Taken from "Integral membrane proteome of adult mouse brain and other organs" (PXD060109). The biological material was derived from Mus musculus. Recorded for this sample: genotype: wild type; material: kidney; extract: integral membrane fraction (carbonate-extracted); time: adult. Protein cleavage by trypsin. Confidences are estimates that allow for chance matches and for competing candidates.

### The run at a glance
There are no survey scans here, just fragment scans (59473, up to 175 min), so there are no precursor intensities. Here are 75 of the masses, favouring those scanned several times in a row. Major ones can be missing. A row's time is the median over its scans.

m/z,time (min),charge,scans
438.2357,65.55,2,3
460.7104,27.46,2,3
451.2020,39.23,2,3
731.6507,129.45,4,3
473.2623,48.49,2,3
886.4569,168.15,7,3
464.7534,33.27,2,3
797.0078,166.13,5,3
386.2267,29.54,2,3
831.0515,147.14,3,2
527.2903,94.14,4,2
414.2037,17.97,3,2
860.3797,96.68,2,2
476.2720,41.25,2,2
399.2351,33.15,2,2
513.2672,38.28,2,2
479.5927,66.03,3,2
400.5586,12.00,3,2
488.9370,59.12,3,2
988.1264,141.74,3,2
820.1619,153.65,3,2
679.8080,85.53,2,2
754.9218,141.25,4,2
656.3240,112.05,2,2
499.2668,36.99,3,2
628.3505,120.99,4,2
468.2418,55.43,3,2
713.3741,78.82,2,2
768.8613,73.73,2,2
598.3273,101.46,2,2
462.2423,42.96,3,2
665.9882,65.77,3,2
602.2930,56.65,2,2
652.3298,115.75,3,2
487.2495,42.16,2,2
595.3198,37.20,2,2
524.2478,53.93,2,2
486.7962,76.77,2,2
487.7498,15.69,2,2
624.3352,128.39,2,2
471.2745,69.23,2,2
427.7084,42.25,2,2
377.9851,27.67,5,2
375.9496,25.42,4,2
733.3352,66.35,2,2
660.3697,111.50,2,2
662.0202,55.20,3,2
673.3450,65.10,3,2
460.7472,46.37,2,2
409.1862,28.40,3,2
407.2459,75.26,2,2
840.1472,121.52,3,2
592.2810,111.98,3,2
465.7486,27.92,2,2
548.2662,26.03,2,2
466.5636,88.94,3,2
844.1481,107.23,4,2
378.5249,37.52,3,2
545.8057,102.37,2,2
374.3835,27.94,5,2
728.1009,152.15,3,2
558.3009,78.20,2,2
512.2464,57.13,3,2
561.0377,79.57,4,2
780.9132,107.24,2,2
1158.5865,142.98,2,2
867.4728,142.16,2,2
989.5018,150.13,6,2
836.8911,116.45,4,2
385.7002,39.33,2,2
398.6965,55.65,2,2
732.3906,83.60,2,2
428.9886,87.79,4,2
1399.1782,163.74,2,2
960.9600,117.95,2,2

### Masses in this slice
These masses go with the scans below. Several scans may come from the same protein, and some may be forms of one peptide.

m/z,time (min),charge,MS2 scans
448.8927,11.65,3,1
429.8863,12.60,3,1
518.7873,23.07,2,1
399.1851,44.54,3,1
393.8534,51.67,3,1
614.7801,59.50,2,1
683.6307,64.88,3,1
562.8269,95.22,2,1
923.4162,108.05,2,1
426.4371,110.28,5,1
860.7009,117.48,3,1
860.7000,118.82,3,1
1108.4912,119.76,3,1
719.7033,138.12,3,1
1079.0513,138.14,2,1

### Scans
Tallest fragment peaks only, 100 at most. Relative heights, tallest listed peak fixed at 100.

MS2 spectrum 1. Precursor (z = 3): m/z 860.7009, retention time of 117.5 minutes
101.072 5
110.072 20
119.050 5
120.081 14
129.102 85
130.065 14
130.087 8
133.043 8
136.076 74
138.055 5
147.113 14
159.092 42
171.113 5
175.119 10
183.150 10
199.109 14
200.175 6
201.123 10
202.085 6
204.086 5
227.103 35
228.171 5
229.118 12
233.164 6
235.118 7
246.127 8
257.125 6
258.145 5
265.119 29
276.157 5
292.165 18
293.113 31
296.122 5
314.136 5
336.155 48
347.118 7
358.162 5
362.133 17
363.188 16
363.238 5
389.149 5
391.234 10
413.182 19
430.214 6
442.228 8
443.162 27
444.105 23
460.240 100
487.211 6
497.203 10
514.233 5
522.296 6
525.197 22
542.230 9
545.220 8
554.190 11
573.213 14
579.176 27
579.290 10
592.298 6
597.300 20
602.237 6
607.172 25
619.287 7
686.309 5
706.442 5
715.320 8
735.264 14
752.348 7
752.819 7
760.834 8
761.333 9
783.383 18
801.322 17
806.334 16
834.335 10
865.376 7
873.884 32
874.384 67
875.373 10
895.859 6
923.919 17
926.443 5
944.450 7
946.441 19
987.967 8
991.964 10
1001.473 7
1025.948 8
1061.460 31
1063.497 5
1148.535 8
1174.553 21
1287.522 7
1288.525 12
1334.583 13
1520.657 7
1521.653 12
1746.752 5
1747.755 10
Fragment assignments: y4 = 460.240, y1-H2O = 129.102, imm(Y) = 136.076, imm(W) = 159.092, internal PE = 227.103, y13++ = 873.884, y8 = 1061.460, b2 = 293.113, a2 = 265.119, internal C[+47.9847]YK = 443.162, a4 = 579.176, b4 = 607.172, b3 = 444.105, y9 = 1174.553, imm(H) = 110.072, y5 = 597.300, internal PEW = 413.182, y7 = 946.441, y6 = 783.383, internal YK = 292.165, internal PEWC[+57.0215]LD = 801.322, y3 = 363.188, a6 = 806.334, internal PE-CO = 199.109, b5 = 735.264, internal PEWC[+57.0215] = 573.213, y1 = 147.113, y10 = 1334.583, y11 13C = 1521.653, internal LD = 229.118, b6 = 834.335, internal LD-CO = 201.123, y13 13C = 1747.755, y5-H2O = 579.290, internal YKV = 391.234, y11++ 13C = 761.333, internal C[+47.9847]YKV = 542.230, y4-H2O = 442.228, imm(C(cam)) = 133.043, y11++ = 760.834, y1-NH3 = 130.087, y13-NH3++ = 865.376, internal HP = 235.118, internal WC[+57.0215] = 347.118, y11 = 1520.657, internal DYWH = 602.237, internal YWH = 487.211, internal KV-CO = 200.175, internal PSE-H2O = 296.122, internal PSE = 314.136, internal KV = 228.171, y13 = 1746.752, y2 = 276.157, y2-H2O = 258.145, internal C[+57.0215]LD = 389.149
Possible peptides:
1. YEC[+47.9847]YKVPEWC[+57.0215]LDYWHPSEK (90%)
Protein: NADH dehydrogenase [ubiquinone] 1 beta subcomplex subunit 9 (Ndufb9, Q9CQJ8)

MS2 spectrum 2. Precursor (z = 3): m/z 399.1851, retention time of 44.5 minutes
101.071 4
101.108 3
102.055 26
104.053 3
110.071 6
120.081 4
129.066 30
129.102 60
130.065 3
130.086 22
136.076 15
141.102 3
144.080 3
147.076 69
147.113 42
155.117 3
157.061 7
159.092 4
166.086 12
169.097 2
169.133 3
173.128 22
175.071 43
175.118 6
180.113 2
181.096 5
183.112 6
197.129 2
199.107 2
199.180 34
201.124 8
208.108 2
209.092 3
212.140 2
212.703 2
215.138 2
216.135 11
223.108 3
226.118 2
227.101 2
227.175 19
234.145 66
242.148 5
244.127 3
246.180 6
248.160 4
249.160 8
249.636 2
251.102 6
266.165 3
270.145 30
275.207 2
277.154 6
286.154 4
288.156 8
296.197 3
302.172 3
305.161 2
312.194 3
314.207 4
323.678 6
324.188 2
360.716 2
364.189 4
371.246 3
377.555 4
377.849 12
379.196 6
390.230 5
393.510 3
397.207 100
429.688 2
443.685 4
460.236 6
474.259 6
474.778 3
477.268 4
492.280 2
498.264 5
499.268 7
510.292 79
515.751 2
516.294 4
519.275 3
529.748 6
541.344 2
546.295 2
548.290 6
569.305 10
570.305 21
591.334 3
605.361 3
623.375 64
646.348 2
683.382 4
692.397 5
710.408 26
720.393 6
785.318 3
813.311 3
Fragment assignments: y1-H2O = 129.102, y1 = 147.113, imm(E) = 102.055, y1-NH3 = 130.086, precursor-CH4SO+++ = 377.849, y5++ = 323.678, y7++ = 460.236, y2 = 246.180, imm(W) = 159.092, y4++ = 266.165, imm(M) = 104.053, precursor-NH3+++ = 393.510, imm(K) = 101.108, y8-H2O++ = 515.751, y5 = 646.348
Possible peptides:
1. M[+15.9949]ESWDREVK (90%)
Protein: NADH dehydrogenase [ubiquinone] 1 beta subcomplex subunit 9 (Ndufb9, Q9CQJ8)
Apparently also in the isolation window: SSLIYSK, charge 2, m/z 399.22; its peaks: b2 = 175.071, y2 = 234.145, b3 = 288.156, y3 = 397.207, y4 = 510.292, y5 = 623.375, y6 = 710.408

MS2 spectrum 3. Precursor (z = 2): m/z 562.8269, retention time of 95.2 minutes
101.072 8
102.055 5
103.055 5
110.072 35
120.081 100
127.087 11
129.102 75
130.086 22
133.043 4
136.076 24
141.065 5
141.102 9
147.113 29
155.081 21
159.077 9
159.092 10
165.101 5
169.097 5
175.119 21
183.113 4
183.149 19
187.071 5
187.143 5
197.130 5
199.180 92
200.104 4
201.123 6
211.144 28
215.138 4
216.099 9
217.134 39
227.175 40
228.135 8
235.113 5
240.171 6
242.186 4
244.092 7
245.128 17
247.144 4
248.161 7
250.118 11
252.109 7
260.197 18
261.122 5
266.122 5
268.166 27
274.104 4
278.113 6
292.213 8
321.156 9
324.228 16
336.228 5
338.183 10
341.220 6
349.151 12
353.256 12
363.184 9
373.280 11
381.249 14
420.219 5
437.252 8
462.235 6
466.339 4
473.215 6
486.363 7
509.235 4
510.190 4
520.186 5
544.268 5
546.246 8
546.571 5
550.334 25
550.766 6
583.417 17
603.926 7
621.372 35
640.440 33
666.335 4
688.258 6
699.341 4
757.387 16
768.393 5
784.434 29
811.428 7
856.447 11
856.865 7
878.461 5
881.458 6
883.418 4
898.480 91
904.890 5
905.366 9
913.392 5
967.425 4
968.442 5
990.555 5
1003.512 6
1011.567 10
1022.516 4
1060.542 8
Fragment assignments: a2 = 199.180, y7 = 898.480, b2 = 227.175, y5 = 621.372, y6 = 784.434, y4 = 550.334, imm(Y) = 136.076, y1 = 175.119, internal NYA = 349.151, y8 = 1011.567, y2 = 338.183, y2-NH3 = 321.156, y3 = 437.252, y7-NH3 = 881.458, b3 = 341.220, internal LNYA = 462.235, y3-NH3 = 420.219
Possible peptides:
1. LLNYALVYR (99%)
Protein: Solute carrier family 13 member 1 (Slc13a1, Q9JHI4)

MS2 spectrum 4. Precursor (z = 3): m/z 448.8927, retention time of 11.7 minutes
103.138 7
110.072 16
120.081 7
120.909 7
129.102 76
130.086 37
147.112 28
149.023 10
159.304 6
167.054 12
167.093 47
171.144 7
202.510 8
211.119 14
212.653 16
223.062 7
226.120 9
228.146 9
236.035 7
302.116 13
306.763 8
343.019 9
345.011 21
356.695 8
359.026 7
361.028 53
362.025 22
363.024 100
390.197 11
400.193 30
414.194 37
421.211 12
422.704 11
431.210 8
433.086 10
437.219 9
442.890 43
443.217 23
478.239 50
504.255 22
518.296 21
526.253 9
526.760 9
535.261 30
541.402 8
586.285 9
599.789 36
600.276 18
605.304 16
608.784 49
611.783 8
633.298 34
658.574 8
Fragment assignments: y1-H2O = 129.102, b7++ = 478.239, precursor-H2O+++ = 442.890, b6++ = 414.194, y1-NH3 = 130.086, b9++ = 599.789, b5 = 633.298, b8++ = 535.261, y1 = 147.112, precursor-NH3+++ = 443.217, b4 = 504.255, y4 = 518.296, imm(H) = 110.072, a5 = 605.304, b2-NH3 = 211.119, y6++ = 421.211, y3 = 390.197, b2 = 228.146, b8-H2O++ = 526.253, y5++ = 356.695, imm(F) = 120.081
Possible peptides:
1. ARFEEH[+57.0215]KNEK (90%)
Protein: NADH dehydrogenase [ubiquinone] 1 beta subcomplex subunit 9 (Ndufb9, Q9CQJ8)

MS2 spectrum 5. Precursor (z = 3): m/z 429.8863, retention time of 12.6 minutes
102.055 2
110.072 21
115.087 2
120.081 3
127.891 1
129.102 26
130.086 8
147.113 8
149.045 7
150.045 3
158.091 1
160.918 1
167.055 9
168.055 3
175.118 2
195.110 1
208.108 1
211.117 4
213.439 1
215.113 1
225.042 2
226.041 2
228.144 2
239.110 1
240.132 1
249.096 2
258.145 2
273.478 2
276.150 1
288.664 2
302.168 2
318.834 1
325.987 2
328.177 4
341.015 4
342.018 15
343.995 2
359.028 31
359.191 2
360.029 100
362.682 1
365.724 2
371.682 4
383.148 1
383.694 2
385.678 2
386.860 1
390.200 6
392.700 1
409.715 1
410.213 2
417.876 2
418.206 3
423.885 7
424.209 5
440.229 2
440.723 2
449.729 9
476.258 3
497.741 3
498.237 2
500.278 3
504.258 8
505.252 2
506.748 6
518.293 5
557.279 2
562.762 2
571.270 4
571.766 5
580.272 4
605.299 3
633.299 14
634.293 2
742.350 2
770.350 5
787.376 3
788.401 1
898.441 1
Relative to scan 4, the neutral mass is about 57.02 Da lighter. Shared peaks include that scan's b2, b4, b5, y1, y3 and y4. Moved by the same mass, divided by the ion's charge: scan 4's b6++ to 385.678, b7++ to 449.729, b8++ to 506.748, b9++ to 571.270, y5++ to 328.177.
Fragment assignments: y1-H2O = 129.102, imm(H) = 110.072, b5 = 633.299, b7++ = 449.729, y1-NH3 = 130.086, b4 = 504.258, y1 = 147.113, precursor-H2O+++ = 423.885, b8++ = 506.748, y3 = 390.200, y4 = 518.293, b6 = 770.350, b9++ 13C = 571.766, precursor-NH3+++ = 424.209, y5++ = 328.177, b9++ = 571.270, b2-NH3 = 211.117, a5 = 605.299, a4 = 476.258, b8-H2O++ = 497.741, y4-H2O = 500.278, imm(F) = 120.081, b8-NH3++ = 498.237, y6-H2O++ = 383.694, y2-H2O = 258.145, b7-H2O++ = 440.723, imm(E) = 102.055, b2 = 228.144, b6++ = 385.678, b9-NH3++ = 562.762, b7 = 898.441, y6++ = 392.700, y2 = 276.150
Possible peptides:
1. ARFEEHKNEK (99%)
Protein: NADH dehydrogenase [ubiquinone] 1 beta subcomplex subunit 9 (Ndufb9, Q9CQJ8)

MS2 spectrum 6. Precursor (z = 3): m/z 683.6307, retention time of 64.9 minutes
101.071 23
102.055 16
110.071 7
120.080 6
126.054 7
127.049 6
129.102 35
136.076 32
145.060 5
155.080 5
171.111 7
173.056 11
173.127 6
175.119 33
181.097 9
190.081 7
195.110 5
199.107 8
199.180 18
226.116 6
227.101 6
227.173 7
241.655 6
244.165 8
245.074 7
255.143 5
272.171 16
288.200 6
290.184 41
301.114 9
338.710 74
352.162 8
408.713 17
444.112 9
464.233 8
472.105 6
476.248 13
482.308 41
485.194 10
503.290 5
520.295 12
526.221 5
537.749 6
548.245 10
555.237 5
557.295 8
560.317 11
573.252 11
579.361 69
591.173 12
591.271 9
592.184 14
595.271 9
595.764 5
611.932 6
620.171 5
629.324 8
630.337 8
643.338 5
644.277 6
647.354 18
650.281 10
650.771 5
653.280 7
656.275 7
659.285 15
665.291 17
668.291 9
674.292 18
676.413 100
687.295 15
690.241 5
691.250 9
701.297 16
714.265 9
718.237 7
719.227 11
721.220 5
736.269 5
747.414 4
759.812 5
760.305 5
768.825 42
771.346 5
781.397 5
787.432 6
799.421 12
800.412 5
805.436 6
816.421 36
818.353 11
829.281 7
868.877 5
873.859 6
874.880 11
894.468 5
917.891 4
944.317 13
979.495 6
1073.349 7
Fragment assignments: y6 = 676.413, y6++ = 338.710, y5 = 579.361, y4 = 482.308, y5++ = 290.184, y1 = 175.119, imm(Q) = 101.071, imm(E) = 102.055, y2 = 272.171, b2 = 173.056, y17++ = 874.880, b3 = 301.114, internal PGA = 226.116, y4++ = 241.655, b6 = 526.221, y2-NH3 = 255.143, a2 = 145.060
Possible peptides:
1. GDQPGASGDNDDDEPPPLPR (90%)
Protein: Membrane-associated progesterone receptor component 1 (Pgrmc1, O55022)

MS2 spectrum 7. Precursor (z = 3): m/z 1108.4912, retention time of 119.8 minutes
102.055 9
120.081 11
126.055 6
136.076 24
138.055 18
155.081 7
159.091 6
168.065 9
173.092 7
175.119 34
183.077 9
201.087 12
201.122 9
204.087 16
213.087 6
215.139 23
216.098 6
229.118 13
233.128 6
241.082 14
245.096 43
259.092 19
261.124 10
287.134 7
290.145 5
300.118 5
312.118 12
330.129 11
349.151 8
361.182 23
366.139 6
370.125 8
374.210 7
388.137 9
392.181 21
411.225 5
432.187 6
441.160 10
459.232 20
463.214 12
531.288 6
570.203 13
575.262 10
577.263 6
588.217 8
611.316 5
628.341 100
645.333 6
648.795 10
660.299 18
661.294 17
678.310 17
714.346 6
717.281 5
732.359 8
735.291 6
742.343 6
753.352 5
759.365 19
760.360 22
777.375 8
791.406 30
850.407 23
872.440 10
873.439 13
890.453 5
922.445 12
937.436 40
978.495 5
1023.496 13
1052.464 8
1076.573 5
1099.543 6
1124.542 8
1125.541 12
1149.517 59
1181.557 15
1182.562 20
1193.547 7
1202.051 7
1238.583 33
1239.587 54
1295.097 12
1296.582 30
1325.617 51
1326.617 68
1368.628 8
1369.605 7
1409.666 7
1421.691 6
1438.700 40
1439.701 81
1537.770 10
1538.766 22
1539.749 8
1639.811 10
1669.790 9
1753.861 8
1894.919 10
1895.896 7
Fragment assignments: y11 = 1149.517, y9 = 937.436, y1 = 175.119, y12 = 1296.582, imm(Y) = 136.076, y8 = 850.407, b5-H2O = 570.203, b2 = 201.087, b3-H2O = 312.118, y22++ = 1295.097, imm(F) = 120.081, b3 = 330.129, y12++ = 648.795, y11++ = 575.262, b4-H2O = 441.160, y4-NH3++ = 261.124, y15 = 1669.790, internal EEE = 388.137, a1 = 102.055, b2-H2O = 183.077, internal EEE-H2O = 370.125, y23++ = 1368.628, y10 = 1052.464, b5 = 588.217, y21++ = 1202.051, a2 = 173.092, y2-NH3 = 287.134, internal PYI = 374.210, y13 = 1409.666, y21-NH3++ = 1193.547, b6 = 735.291, imm(W) = 159.091, internal GGT = 216.098, internal PDS = 300.118, y7 = 753.352
Possible peptides:
1. EAEEEFWQN[+0.9840]QHPQPYIFPDSPGGTSFER (45%)
2. EAEEEFWQNQHPQ[+0.9840]PYIFPDSPGGTSFER (20%)
3. EAEEEFWQNQ[+0.9840]HPQPYIFPDSPGGTSFER (15%)
4. EAEEEFWQ[+0.9840]NQHPQPYIFPDSPGGTSFER (15%)
Same sequence; the site is what is uncertain.
Protein: NADH dehydrogenase [ubiquinone] 1 beta subcomplex subunit 9 (Ndufb9, Q9CQJ8)

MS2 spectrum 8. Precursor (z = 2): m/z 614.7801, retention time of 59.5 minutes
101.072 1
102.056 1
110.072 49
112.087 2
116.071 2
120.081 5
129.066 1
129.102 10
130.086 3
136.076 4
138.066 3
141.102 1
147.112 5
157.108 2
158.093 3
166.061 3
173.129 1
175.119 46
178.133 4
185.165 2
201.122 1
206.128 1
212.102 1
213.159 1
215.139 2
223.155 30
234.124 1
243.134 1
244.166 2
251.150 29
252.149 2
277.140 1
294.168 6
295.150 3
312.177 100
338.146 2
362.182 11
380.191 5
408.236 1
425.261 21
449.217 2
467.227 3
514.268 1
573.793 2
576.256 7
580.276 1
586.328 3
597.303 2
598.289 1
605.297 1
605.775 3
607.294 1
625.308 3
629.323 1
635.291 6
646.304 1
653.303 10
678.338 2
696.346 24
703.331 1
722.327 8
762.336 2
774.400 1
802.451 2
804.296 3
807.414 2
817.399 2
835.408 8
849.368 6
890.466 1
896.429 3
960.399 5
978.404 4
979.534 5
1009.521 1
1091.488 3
Fragment assignments: y2 = 312.177, imm(H) = 110.072, y1 = 175.119, a2 = 223.155, b2 = 251.150, y3 = 425.261, b3-H2O = 362.182, b5 = 653.303, y4 = 576.256, y6 = 849.368, y2-H2O = 294.168, b5-H2O = 635.291, y7-H2O = 960.399, b3 = 380.191, y7 = 978.404, y8 = 1091.488, a5 = 625.308, b4 = 467.227, b6 = 804.296, precursor-H2O++ = 605.775, y2-NH3 = 295.150, y1-NH3 = 158.093, y5 = 762.336, imm(R-NH3) = 112.087, internal LE-CO = 215.139, b4-H2O = 449.217, y1-H2O = 157.108, imm(E) = 102.056, internal LE = 243.134, y3-NH3 = 408.236
Possible peptides:
1. HLESWC[+47.9847]IHR (90%)
Protein: NADH dehydrogenase [ubiquinone] 1 beta subcomplex subunit 9 (Ndufb9, Q9CQJ8)

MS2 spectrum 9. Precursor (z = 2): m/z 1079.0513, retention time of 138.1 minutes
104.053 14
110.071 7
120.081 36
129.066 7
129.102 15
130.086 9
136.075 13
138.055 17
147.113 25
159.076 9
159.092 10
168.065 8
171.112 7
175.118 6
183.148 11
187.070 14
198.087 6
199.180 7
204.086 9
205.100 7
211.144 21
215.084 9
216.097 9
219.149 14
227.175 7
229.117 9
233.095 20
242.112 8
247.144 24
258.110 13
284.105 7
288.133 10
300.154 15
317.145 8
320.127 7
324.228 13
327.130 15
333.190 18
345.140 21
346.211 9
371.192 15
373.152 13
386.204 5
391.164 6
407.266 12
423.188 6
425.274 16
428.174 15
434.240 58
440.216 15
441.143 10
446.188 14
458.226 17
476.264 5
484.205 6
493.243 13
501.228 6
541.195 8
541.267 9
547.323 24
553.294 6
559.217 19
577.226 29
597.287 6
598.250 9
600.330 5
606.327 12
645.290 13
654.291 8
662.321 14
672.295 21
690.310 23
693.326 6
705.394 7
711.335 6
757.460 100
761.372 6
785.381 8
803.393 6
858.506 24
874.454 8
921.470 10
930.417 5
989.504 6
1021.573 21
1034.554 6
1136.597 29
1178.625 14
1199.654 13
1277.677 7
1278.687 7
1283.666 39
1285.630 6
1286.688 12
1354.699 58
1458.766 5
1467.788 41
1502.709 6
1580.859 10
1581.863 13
Fragment assignments: y6 = 757.460, y3 = 434.240, y11 = 1354.699, y12 = 1467.788, y10 = 1283.666, imm(F) = 120.081, y9 = 1136.597, b6 = 577.226, y1 = 147.113, y4 = 547.323, y7 = 858.506, b7 = 690.310, internal PL = 211.144, y8 = 1021.573, internal SAGE = 345.140, b7-H2O = 672.295, b2 = 233.095, b6-H2O = 559.217, y2 = 333.190, internal TPLI = 425.274, internal GEI = 300.154, y1-H2O = 129.102, internal AGEI = 371.192, internal GE = 187.070, imm(M) = 104.053, a7 = 662.321, imm(Y) = 136.075, y13 13C = 1581.863, b4-H2O = 373.152, internal PLI = 324.228, internal AGE = 258.110, internal PL-CO = 183.148, y13 = 1580.859, internal TW = 288.133, imm(W) = 159.092, internal SAG = 216.097, internal SA = 159.076, y1-NH3 = 130.086, b2-H2O = 215.084, internal TSAG = 317.145, b8-H2O = 785.381, internal II-CO = 199.180, a2 = 205.100, internal II = 227.175, b3 = 320.127, internal AG = 129.066, b8 = 803.393, internal SAG-H2O = 198.087, b4 = 391.164
Possible peptides:
1. MTSAGEIIAFDYTPLITWK (99%)
Protein: Solute carrier family 13 member 1 (Slc13a1, Q9JHI4)

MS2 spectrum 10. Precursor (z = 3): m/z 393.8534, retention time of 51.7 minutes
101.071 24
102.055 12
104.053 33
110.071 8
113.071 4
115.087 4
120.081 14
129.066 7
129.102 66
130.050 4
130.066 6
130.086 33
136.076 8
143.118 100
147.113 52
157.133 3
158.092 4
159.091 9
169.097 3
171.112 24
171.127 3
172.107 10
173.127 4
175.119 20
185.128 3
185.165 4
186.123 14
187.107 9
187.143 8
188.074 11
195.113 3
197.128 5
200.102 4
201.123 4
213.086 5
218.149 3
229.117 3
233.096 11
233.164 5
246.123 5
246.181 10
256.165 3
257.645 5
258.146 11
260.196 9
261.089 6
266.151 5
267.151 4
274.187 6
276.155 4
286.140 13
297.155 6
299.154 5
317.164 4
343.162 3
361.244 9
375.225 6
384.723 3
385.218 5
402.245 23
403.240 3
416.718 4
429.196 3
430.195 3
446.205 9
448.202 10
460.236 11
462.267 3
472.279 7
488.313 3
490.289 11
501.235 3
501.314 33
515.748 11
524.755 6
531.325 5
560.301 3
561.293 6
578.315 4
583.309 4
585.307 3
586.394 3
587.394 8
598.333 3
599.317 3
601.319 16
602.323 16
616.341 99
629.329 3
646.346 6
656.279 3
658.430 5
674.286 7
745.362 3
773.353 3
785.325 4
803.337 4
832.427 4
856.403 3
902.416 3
Compared with scan 2, this peptide measures about 16.00 Da lighter. The peaks in common include scan 2's y1, y2, y5 and y7++.
Fragment assignments: y1-H2O = 129.102, y1 = 147.113, imm(M) = 104.053, y1-NH3 = 130.086, imm(E) = 102.055, y8-H2O++ = 515.748, a2 = 233.096, y7++ = 460.236, y2 = 246.181, imm(W) = 159.091, b2 = 261.089, y3 = 375.225, y5 = 646.346, y8++ = 524.755, y4 = 531.325, internal REV = 385.218, y6 = 832.427, y6++ = 416.718, y5-NH3 = 629.329
Possible peptides:
1. MESWDREVK (99%)
Protein: NADH dehydrogenase [ubiquinone] 1 beta subcomplex subunit 9 (Ndufb9, Q9CQJ8)

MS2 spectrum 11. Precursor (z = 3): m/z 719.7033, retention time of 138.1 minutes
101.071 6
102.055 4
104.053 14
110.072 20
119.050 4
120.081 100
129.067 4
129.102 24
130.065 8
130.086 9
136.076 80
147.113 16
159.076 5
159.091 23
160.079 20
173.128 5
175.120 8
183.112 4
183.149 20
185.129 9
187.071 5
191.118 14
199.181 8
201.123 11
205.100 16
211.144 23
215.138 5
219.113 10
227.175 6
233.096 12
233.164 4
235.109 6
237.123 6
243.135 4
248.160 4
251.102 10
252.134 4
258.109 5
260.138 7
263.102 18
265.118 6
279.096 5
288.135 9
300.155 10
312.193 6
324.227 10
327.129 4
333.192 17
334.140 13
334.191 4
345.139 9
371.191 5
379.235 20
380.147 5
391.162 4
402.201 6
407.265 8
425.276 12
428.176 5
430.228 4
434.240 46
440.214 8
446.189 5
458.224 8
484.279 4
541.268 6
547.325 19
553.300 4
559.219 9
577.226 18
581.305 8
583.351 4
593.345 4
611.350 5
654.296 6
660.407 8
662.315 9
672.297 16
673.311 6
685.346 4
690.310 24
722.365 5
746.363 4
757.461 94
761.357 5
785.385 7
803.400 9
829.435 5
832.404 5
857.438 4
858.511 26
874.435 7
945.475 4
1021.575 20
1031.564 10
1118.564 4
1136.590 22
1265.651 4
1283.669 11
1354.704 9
Same neutral mass as scan 9, at another charge and at about the same time. The peaks in common include that scan's y3, y4, y6, y7, y8, y9, y10 and y11.
Fragment assignments: imm(F) = 120.081, y6 = 757.461, imm(Y) = 136.076, y3 = 434.240, y7 = 858.511, b7 = 690.310, y1-H2O = 129.102, imm(W) = 159.091, internal PL = 211.144, y9 = 1136.590, y8 = 1021.575, y6++ = 379.235, internal PL-CO = 183.149, y4 = 547.325, b6 = 577.226, internal FD = 263.102, y2 = 333.192, a2 = 205.100, b7-H2O = 672.297, y1 = 147.113, internal AF-CO = 191.118, imm(M) = 104.053, internal AFD = 334.140, internal TPLI = 425.276, b2 = 233.096, y10 = 1283.669, internal DY-CO = 251.102, internal PLI = 324.227, internal AF = 219.113, internal GEI = 300.155, internal IA = 185.129, a7 = 662.315, y11 = 1354.704, b8 = 803.400, internal SAGE = 345.139, internal TW = 288.135, b6-H2O = 559.219, y1-NH3 = 130.086, internal II-CO = 199.181, y5 = 660.407, b9 = 874.435, b8-H2O = 785.385, internal TW-CO = 260.138, internal FD-CO = 235.109, internal TPL = 312.193, internal YT-CO = 237.123, internal YT = 265.118, internal AG-CO = 101.071, internal II = 227.175, internal AGEI = 371.191, internal AGE = 258.109, internal DYT = 380.147, internal GE = 187.071, internal SA = 159.076, internal DY = 279.096, internal IT = 215.138, y10-H2O = 1265.651, b4 = 391.162, internal EI = 243.135, imm(E) = 102.055, internal AG = 129.067
Possible peptides:
1. MTSAGEIIAFDYTPLITWK (99%)
Protein: Solute carrier family 13 member 1 (Slc13a1, Q9JHI4)

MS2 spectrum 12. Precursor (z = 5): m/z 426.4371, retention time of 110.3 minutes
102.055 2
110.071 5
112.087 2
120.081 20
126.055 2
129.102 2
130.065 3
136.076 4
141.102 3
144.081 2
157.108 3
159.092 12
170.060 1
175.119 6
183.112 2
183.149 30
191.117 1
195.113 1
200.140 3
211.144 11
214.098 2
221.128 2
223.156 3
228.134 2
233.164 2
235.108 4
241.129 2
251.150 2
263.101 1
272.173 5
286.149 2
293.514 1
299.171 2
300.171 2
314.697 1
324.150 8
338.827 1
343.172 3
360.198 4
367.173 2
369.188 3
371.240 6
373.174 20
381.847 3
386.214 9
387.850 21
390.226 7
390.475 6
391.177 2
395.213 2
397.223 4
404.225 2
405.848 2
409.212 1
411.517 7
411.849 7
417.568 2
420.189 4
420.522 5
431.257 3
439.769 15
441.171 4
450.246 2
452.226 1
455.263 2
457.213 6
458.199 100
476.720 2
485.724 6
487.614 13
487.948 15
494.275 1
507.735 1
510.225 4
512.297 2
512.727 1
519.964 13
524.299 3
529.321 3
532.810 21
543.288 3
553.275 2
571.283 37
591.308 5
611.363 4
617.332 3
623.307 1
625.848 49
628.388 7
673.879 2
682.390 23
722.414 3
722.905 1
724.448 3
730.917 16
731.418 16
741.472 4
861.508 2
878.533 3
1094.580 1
Fragment assignments: b4 = 458.199, y9++ = 625.848, b5 = 571.283, internal LP-CO = 183.149, y10++ = 682.390, y8++ = 532.810, y11++ 13C = 731.418, y11++ = 730.917, y7++ = 439.769, y11+++ 13C = 487.948, y12+++ = 519.964, y11+++ = 487.614, imm(W) = 159.092, internal LP = 211.144, y5 = 628.388, y1 = 175.119, y6++ = 371.240, y2 = 272.173, imm(H) = 110.071, y6 = 741.472, b4-NH3 = 441.171, y5-NH3 = 611.363, internal WWH = 510.225, internal PLW = 397.223, y6-NH3 = 724.448, b3 = 343.172, y1-H2O = 157.108, y9-NH3++ = 617.332, y4 = 529.321, y7-NH3++ = 431.257, y8-NH3++ = 524.299, internal HI-CO = 223.156, y7 = 878.533, a5 = 543.288, internal LW = 300.171, b5-H2O = 553.275, imm(R-NH3) = 112.087, y7-NH3 = 861.508, y4-NH3 = 512.297, b2 = 286.149, y9+++ = 417.568, y10-NH3++ = 673.879, internal HI = 251.150, imm(E) = 102.055, y10+++ = 455.263, y5++ = 314.697, internal LWWH = 623.307, internal PPLW = 494.275, internal PP = 195.113, y7+++ = 293.514
Possible peptides:
1. REGDLPPLWWHIVTRPR (99%)
Protein: NADH dehydrogenase [ubiquinone] 1 beta subcomplex subunit 9 (Ndufb9, Q9CQJ8)

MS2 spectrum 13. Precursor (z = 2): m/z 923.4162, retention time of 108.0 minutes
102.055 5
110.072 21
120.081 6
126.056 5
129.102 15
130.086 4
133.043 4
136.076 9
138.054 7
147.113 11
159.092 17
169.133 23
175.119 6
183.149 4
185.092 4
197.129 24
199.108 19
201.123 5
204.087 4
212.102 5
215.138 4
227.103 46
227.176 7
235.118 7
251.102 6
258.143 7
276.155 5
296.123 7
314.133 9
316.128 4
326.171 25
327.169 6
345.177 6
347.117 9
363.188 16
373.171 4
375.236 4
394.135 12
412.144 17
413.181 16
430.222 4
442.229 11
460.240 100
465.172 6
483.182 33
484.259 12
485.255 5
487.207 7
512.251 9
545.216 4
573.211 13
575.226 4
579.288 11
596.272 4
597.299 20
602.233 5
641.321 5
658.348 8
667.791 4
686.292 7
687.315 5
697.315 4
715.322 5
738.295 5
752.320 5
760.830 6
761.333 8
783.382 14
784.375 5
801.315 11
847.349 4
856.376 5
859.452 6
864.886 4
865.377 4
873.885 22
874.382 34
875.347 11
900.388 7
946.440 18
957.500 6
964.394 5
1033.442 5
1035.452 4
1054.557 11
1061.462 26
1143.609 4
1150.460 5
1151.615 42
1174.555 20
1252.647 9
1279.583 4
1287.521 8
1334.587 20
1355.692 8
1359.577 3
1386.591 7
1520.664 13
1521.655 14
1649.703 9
Relative to scan 1, the neutral mass is about 734.26 Da lighter. Shared peaks include that scan's y6, y7, y8, y9, y10, y11, y11++ and y13++.
Fragment assignments: y4 = 460.240, internal PE = 227.103, y13++ 13C = 874.382, y8 = 1061.462, b3 = 326.171, b2 = 197.129, a2 = 169.133, y13++ = 873.885, imm(H) = 110.072, y10 = 1334.587, y5 = 597.299, y9 = 1174.555, internal PE-CO = 199.108, y7 = 946.440, imm(W) = 159.092, y3 = 363.188, internal PEW = 413.181, y1-H2O = 129.102, y6 = 783.382, y11 13C = 1521.655, internal PEWC[+57.0215] = 573.211, y11 = 1520.664, a4 = 484.259, y4-H2O = 442.229, y1 = 147.113, y5-H2O = 579.288, imm(Y) = 136.076, y12 = 1649.703, internal PSE = 314.133, internal WC[+57.0215] = 347.117, b4 = 512.251, y11++ 13C = 761.333, internal PEWC[+57.0215]L = 686.292, internal YWH = 487.207, internal PSE-H2O = 296.123, b7 = 900.388, b10 = 1386.591, y2-H2O = 258.143, internal HP = 235.118, y3-H2O = 345.177, y11++ = 760.830, y2 = 276.155, internal DYWH = 602.233, y11-NH3++ = 752.320, imm(E) = 102.055, internal WC[+57.0215]LD = 575.226, y13-NH3++ = 865.377, y10++ = 667.791, y1-NH3 = 130.086, internal EW = 316.128, imm(C(cam)) = 133.043, internal PS = 185.092
Possible peptides:
1. VPEWC[+57.0215]LDYWHPSEK (99%)
Protein: NADH dehydrogenase [ubiquinone] 1 beta subcomplex subunit 9 (Ndufb9, Q9CQJ8)

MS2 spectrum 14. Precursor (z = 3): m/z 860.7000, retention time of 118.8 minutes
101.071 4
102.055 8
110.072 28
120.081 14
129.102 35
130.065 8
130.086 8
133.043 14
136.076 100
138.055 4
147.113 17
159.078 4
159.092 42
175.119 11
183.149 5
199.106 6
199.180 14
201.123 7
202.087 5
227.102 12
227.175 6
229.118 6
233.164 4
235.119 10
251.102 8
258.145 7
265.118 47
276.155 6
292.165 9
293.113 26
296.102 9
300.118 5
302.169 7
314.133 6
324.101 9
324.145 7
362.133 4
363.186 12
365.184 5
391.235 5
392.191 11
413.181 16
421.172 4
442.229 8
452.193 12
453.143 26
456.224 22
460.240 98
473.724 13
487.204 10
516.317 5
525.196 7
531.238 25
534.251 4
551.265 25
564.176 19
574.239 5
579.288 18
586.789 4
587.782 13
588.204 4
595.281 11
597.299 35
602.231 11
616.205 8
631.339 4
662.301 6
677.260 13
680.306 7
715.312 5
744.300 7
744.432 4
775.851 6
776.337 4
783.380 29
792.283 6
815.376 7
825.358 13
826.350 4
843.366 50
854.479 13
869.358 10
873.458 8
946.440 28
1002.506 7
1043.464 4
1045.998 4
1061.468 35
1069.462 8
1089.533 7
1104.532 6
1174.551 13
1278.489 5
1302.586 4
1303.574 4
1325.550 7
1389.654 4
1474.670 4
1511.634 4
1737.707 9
Same precursor as scan 1. A modification may sit on another residue here, which would move the fragments between the two sites. The peaks in common include scan 1's y2, y3, y4, y5, y6, y7, y8 and y9.
Fragment assignments: imm(Y) = 136.076, y4 = 460.240, b6 = 843.366, a2 = 265.118, imm(W) = 159.092, y5 = 597.299, y8 = 1061.468, y1-H2O = 129.102, y6 = 783.380, y7 = 946.440, imm(H) = 110.072, b3 = 453.143, b2 = 293.113, y8++ = 531.238, internal C[+57.0215]YKV = 551.265, internal PEWC[+47.9847] = 564.176, y5-H2O = 579.288, y1 = 147.113, b6-H2O++ = 413.181, imm(C(cam)) = 133.043, y9++ = 587.782, y7++ = 473.724, b6-H2O = 825.358, internal PEWC[+47.9847]L = 677.260, y9 = 1174.551, y3 = 363.186, internal C[+57.0215]YK = 452.193, internal PE = 227.102, y6++ = 392.191, internal DYWH = 602.231, internal HP = 235.119, y13++ = 869.358, internal C[+57.0215]Y = 324.101, internal YK = 292.165, y13 = 1737.707, y1-NH3 = 130.086, b8 = 1069.462, y4-H2O = 442.229, imm(E) = 102.055, b4 = 616.205, y10 = 1325.550, b5 = 744.300, internal LD-CO = 201.123, internal WH = 324.145, a6 = 815.376, y2-H2O = 258.145, internal PE-CO = 199.106, internal PEWC[+47.9847]LD = 792.283, internal LD = 229.118, internal PSE = 314.133, y2 = 276.155, internal YKV = 391.235, y11 = 1511.634, b6-NH3 = 826.350, y8-H2O = 1043.464
Possible peptides:
1. YEC[+57.0215]YKVPEWC[+47.9847]LDYWHPSEK (90%)
Protein: NADH dehydrogenase [ubiquinone] 1 beta subcomplex subunit 9 (Ndufb9, Q9CQJ8)

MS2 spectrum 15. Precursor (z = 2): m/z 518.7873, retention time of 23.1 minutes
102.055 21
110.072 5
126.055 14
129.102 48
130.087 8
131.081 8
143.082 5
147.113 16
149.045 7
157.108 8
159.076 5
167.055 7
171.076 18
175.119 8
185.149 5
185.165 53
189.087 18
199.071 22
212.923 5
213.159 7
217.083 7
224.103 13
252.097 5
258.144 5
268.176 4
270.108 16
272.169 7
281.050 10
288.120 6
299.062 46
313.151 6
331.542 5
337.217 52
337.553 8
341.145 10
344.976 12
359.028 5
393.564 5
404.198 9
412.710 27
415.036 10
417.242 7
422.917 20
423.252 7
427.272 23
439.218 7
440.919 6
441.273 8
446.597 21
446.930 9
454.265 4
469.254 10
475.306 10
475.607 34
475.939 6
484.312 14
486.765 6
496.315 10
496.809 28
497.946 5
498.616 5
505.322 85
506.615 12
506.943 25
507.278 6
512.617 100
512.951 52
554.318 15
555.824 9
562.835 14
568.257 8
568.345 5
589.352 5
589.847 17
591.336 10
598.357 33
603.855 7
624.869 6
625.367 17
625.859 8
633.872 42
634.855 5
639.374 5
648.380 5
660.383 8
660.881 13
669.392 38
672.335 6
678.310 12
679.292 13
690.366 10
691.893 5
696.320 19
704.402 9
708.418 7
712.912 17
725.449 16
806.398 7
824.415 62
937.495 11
Fragment assignments: y6 = 824.415, a2 = 185.165, y1-H2O = 129.102, b5 = 598.357, y6++ = 412.710, imm(E) = 102.055, y5 = 696.320, y1 = 147.113, y5-NH3 = 679.292, y5-H2O = 678.310, y7 = 937.495, y7++ = 469.254, y6-NH3++ = 404.198, y1-NH3 = 130.087, y4 = 568.257, y3 = 439.218, b2 = 213.159, y6-H2O = 806.398, y2-H2O = 258.144
Possible peptides:
1. VIKQEYEK (99%)
Protein: Solute carrier family 13 member 1 (Slc13a1, Q9JHI4)

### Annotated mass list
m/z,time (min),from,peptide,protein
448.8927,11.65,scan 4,ARFEEH[+57.0215]KNEK,Ndufb9
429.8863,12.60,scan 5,ARFEEHKNEK,Ndufb9
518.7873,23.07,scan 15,VIKQEYEK,Slc13a1
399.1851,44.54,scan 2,M[+15.9949]ESWDREVK,Ndufb9
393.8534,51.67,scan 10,MESWDREVK,Ndufb9
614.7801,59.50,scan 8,HLESWC[+47.9847]IHR,Ndufb9
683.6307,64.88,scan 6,GDQPGASGDNDDDEPPPLPR,Pgrmc1
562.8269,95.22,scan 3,LLNYALVYR,Slc13a1
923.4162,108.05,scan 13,VPEWC[+57.0215]LDYWHPSEK,Ndufb9
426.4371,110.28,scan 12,REGDLPPLWWHIVTRPR,Ndufb9
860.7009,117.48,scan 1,YEC[+47.9847]YKVPEWC[+57.0215]LDYWHPSEK,Ndufb9
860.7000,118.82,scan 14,YEC[+57.0215]YKVPEWC[+47.9847]LDYWHPSEK,Ndufb9
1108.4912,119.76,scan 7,EAEEEFWQN[+0.9840]QHPQPYIFPDSPGGTSFER (site uncertain),Ndufb9
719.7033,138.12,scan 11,MTSAGEIIAFDYTPLITWK,Slc13a1
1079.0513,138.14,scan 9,MTSAGEIIAFDYTPLITWK,Slc13a1

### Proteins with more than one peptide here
- Scans 1, 2, 4, 5, 7, 8, 10, 12, 13 and 14: 7 peptides of NADH dehydrogenase [ubiquinone] 1 beta subcomplex subunit 9 (Ndufb9, Q9CQJ8). These scans cover residues 26-34, 46-55, 66-112, 130-138 and 159-175 of its 179 residues.
- Scans 3, 9, 11 and 15: 3 peptides of Solute carrier family 13 member 1 (Slc13a1, Q9JHI4). These scans cover residues 3-11, 331-338 and 406-424 of its 594 residues.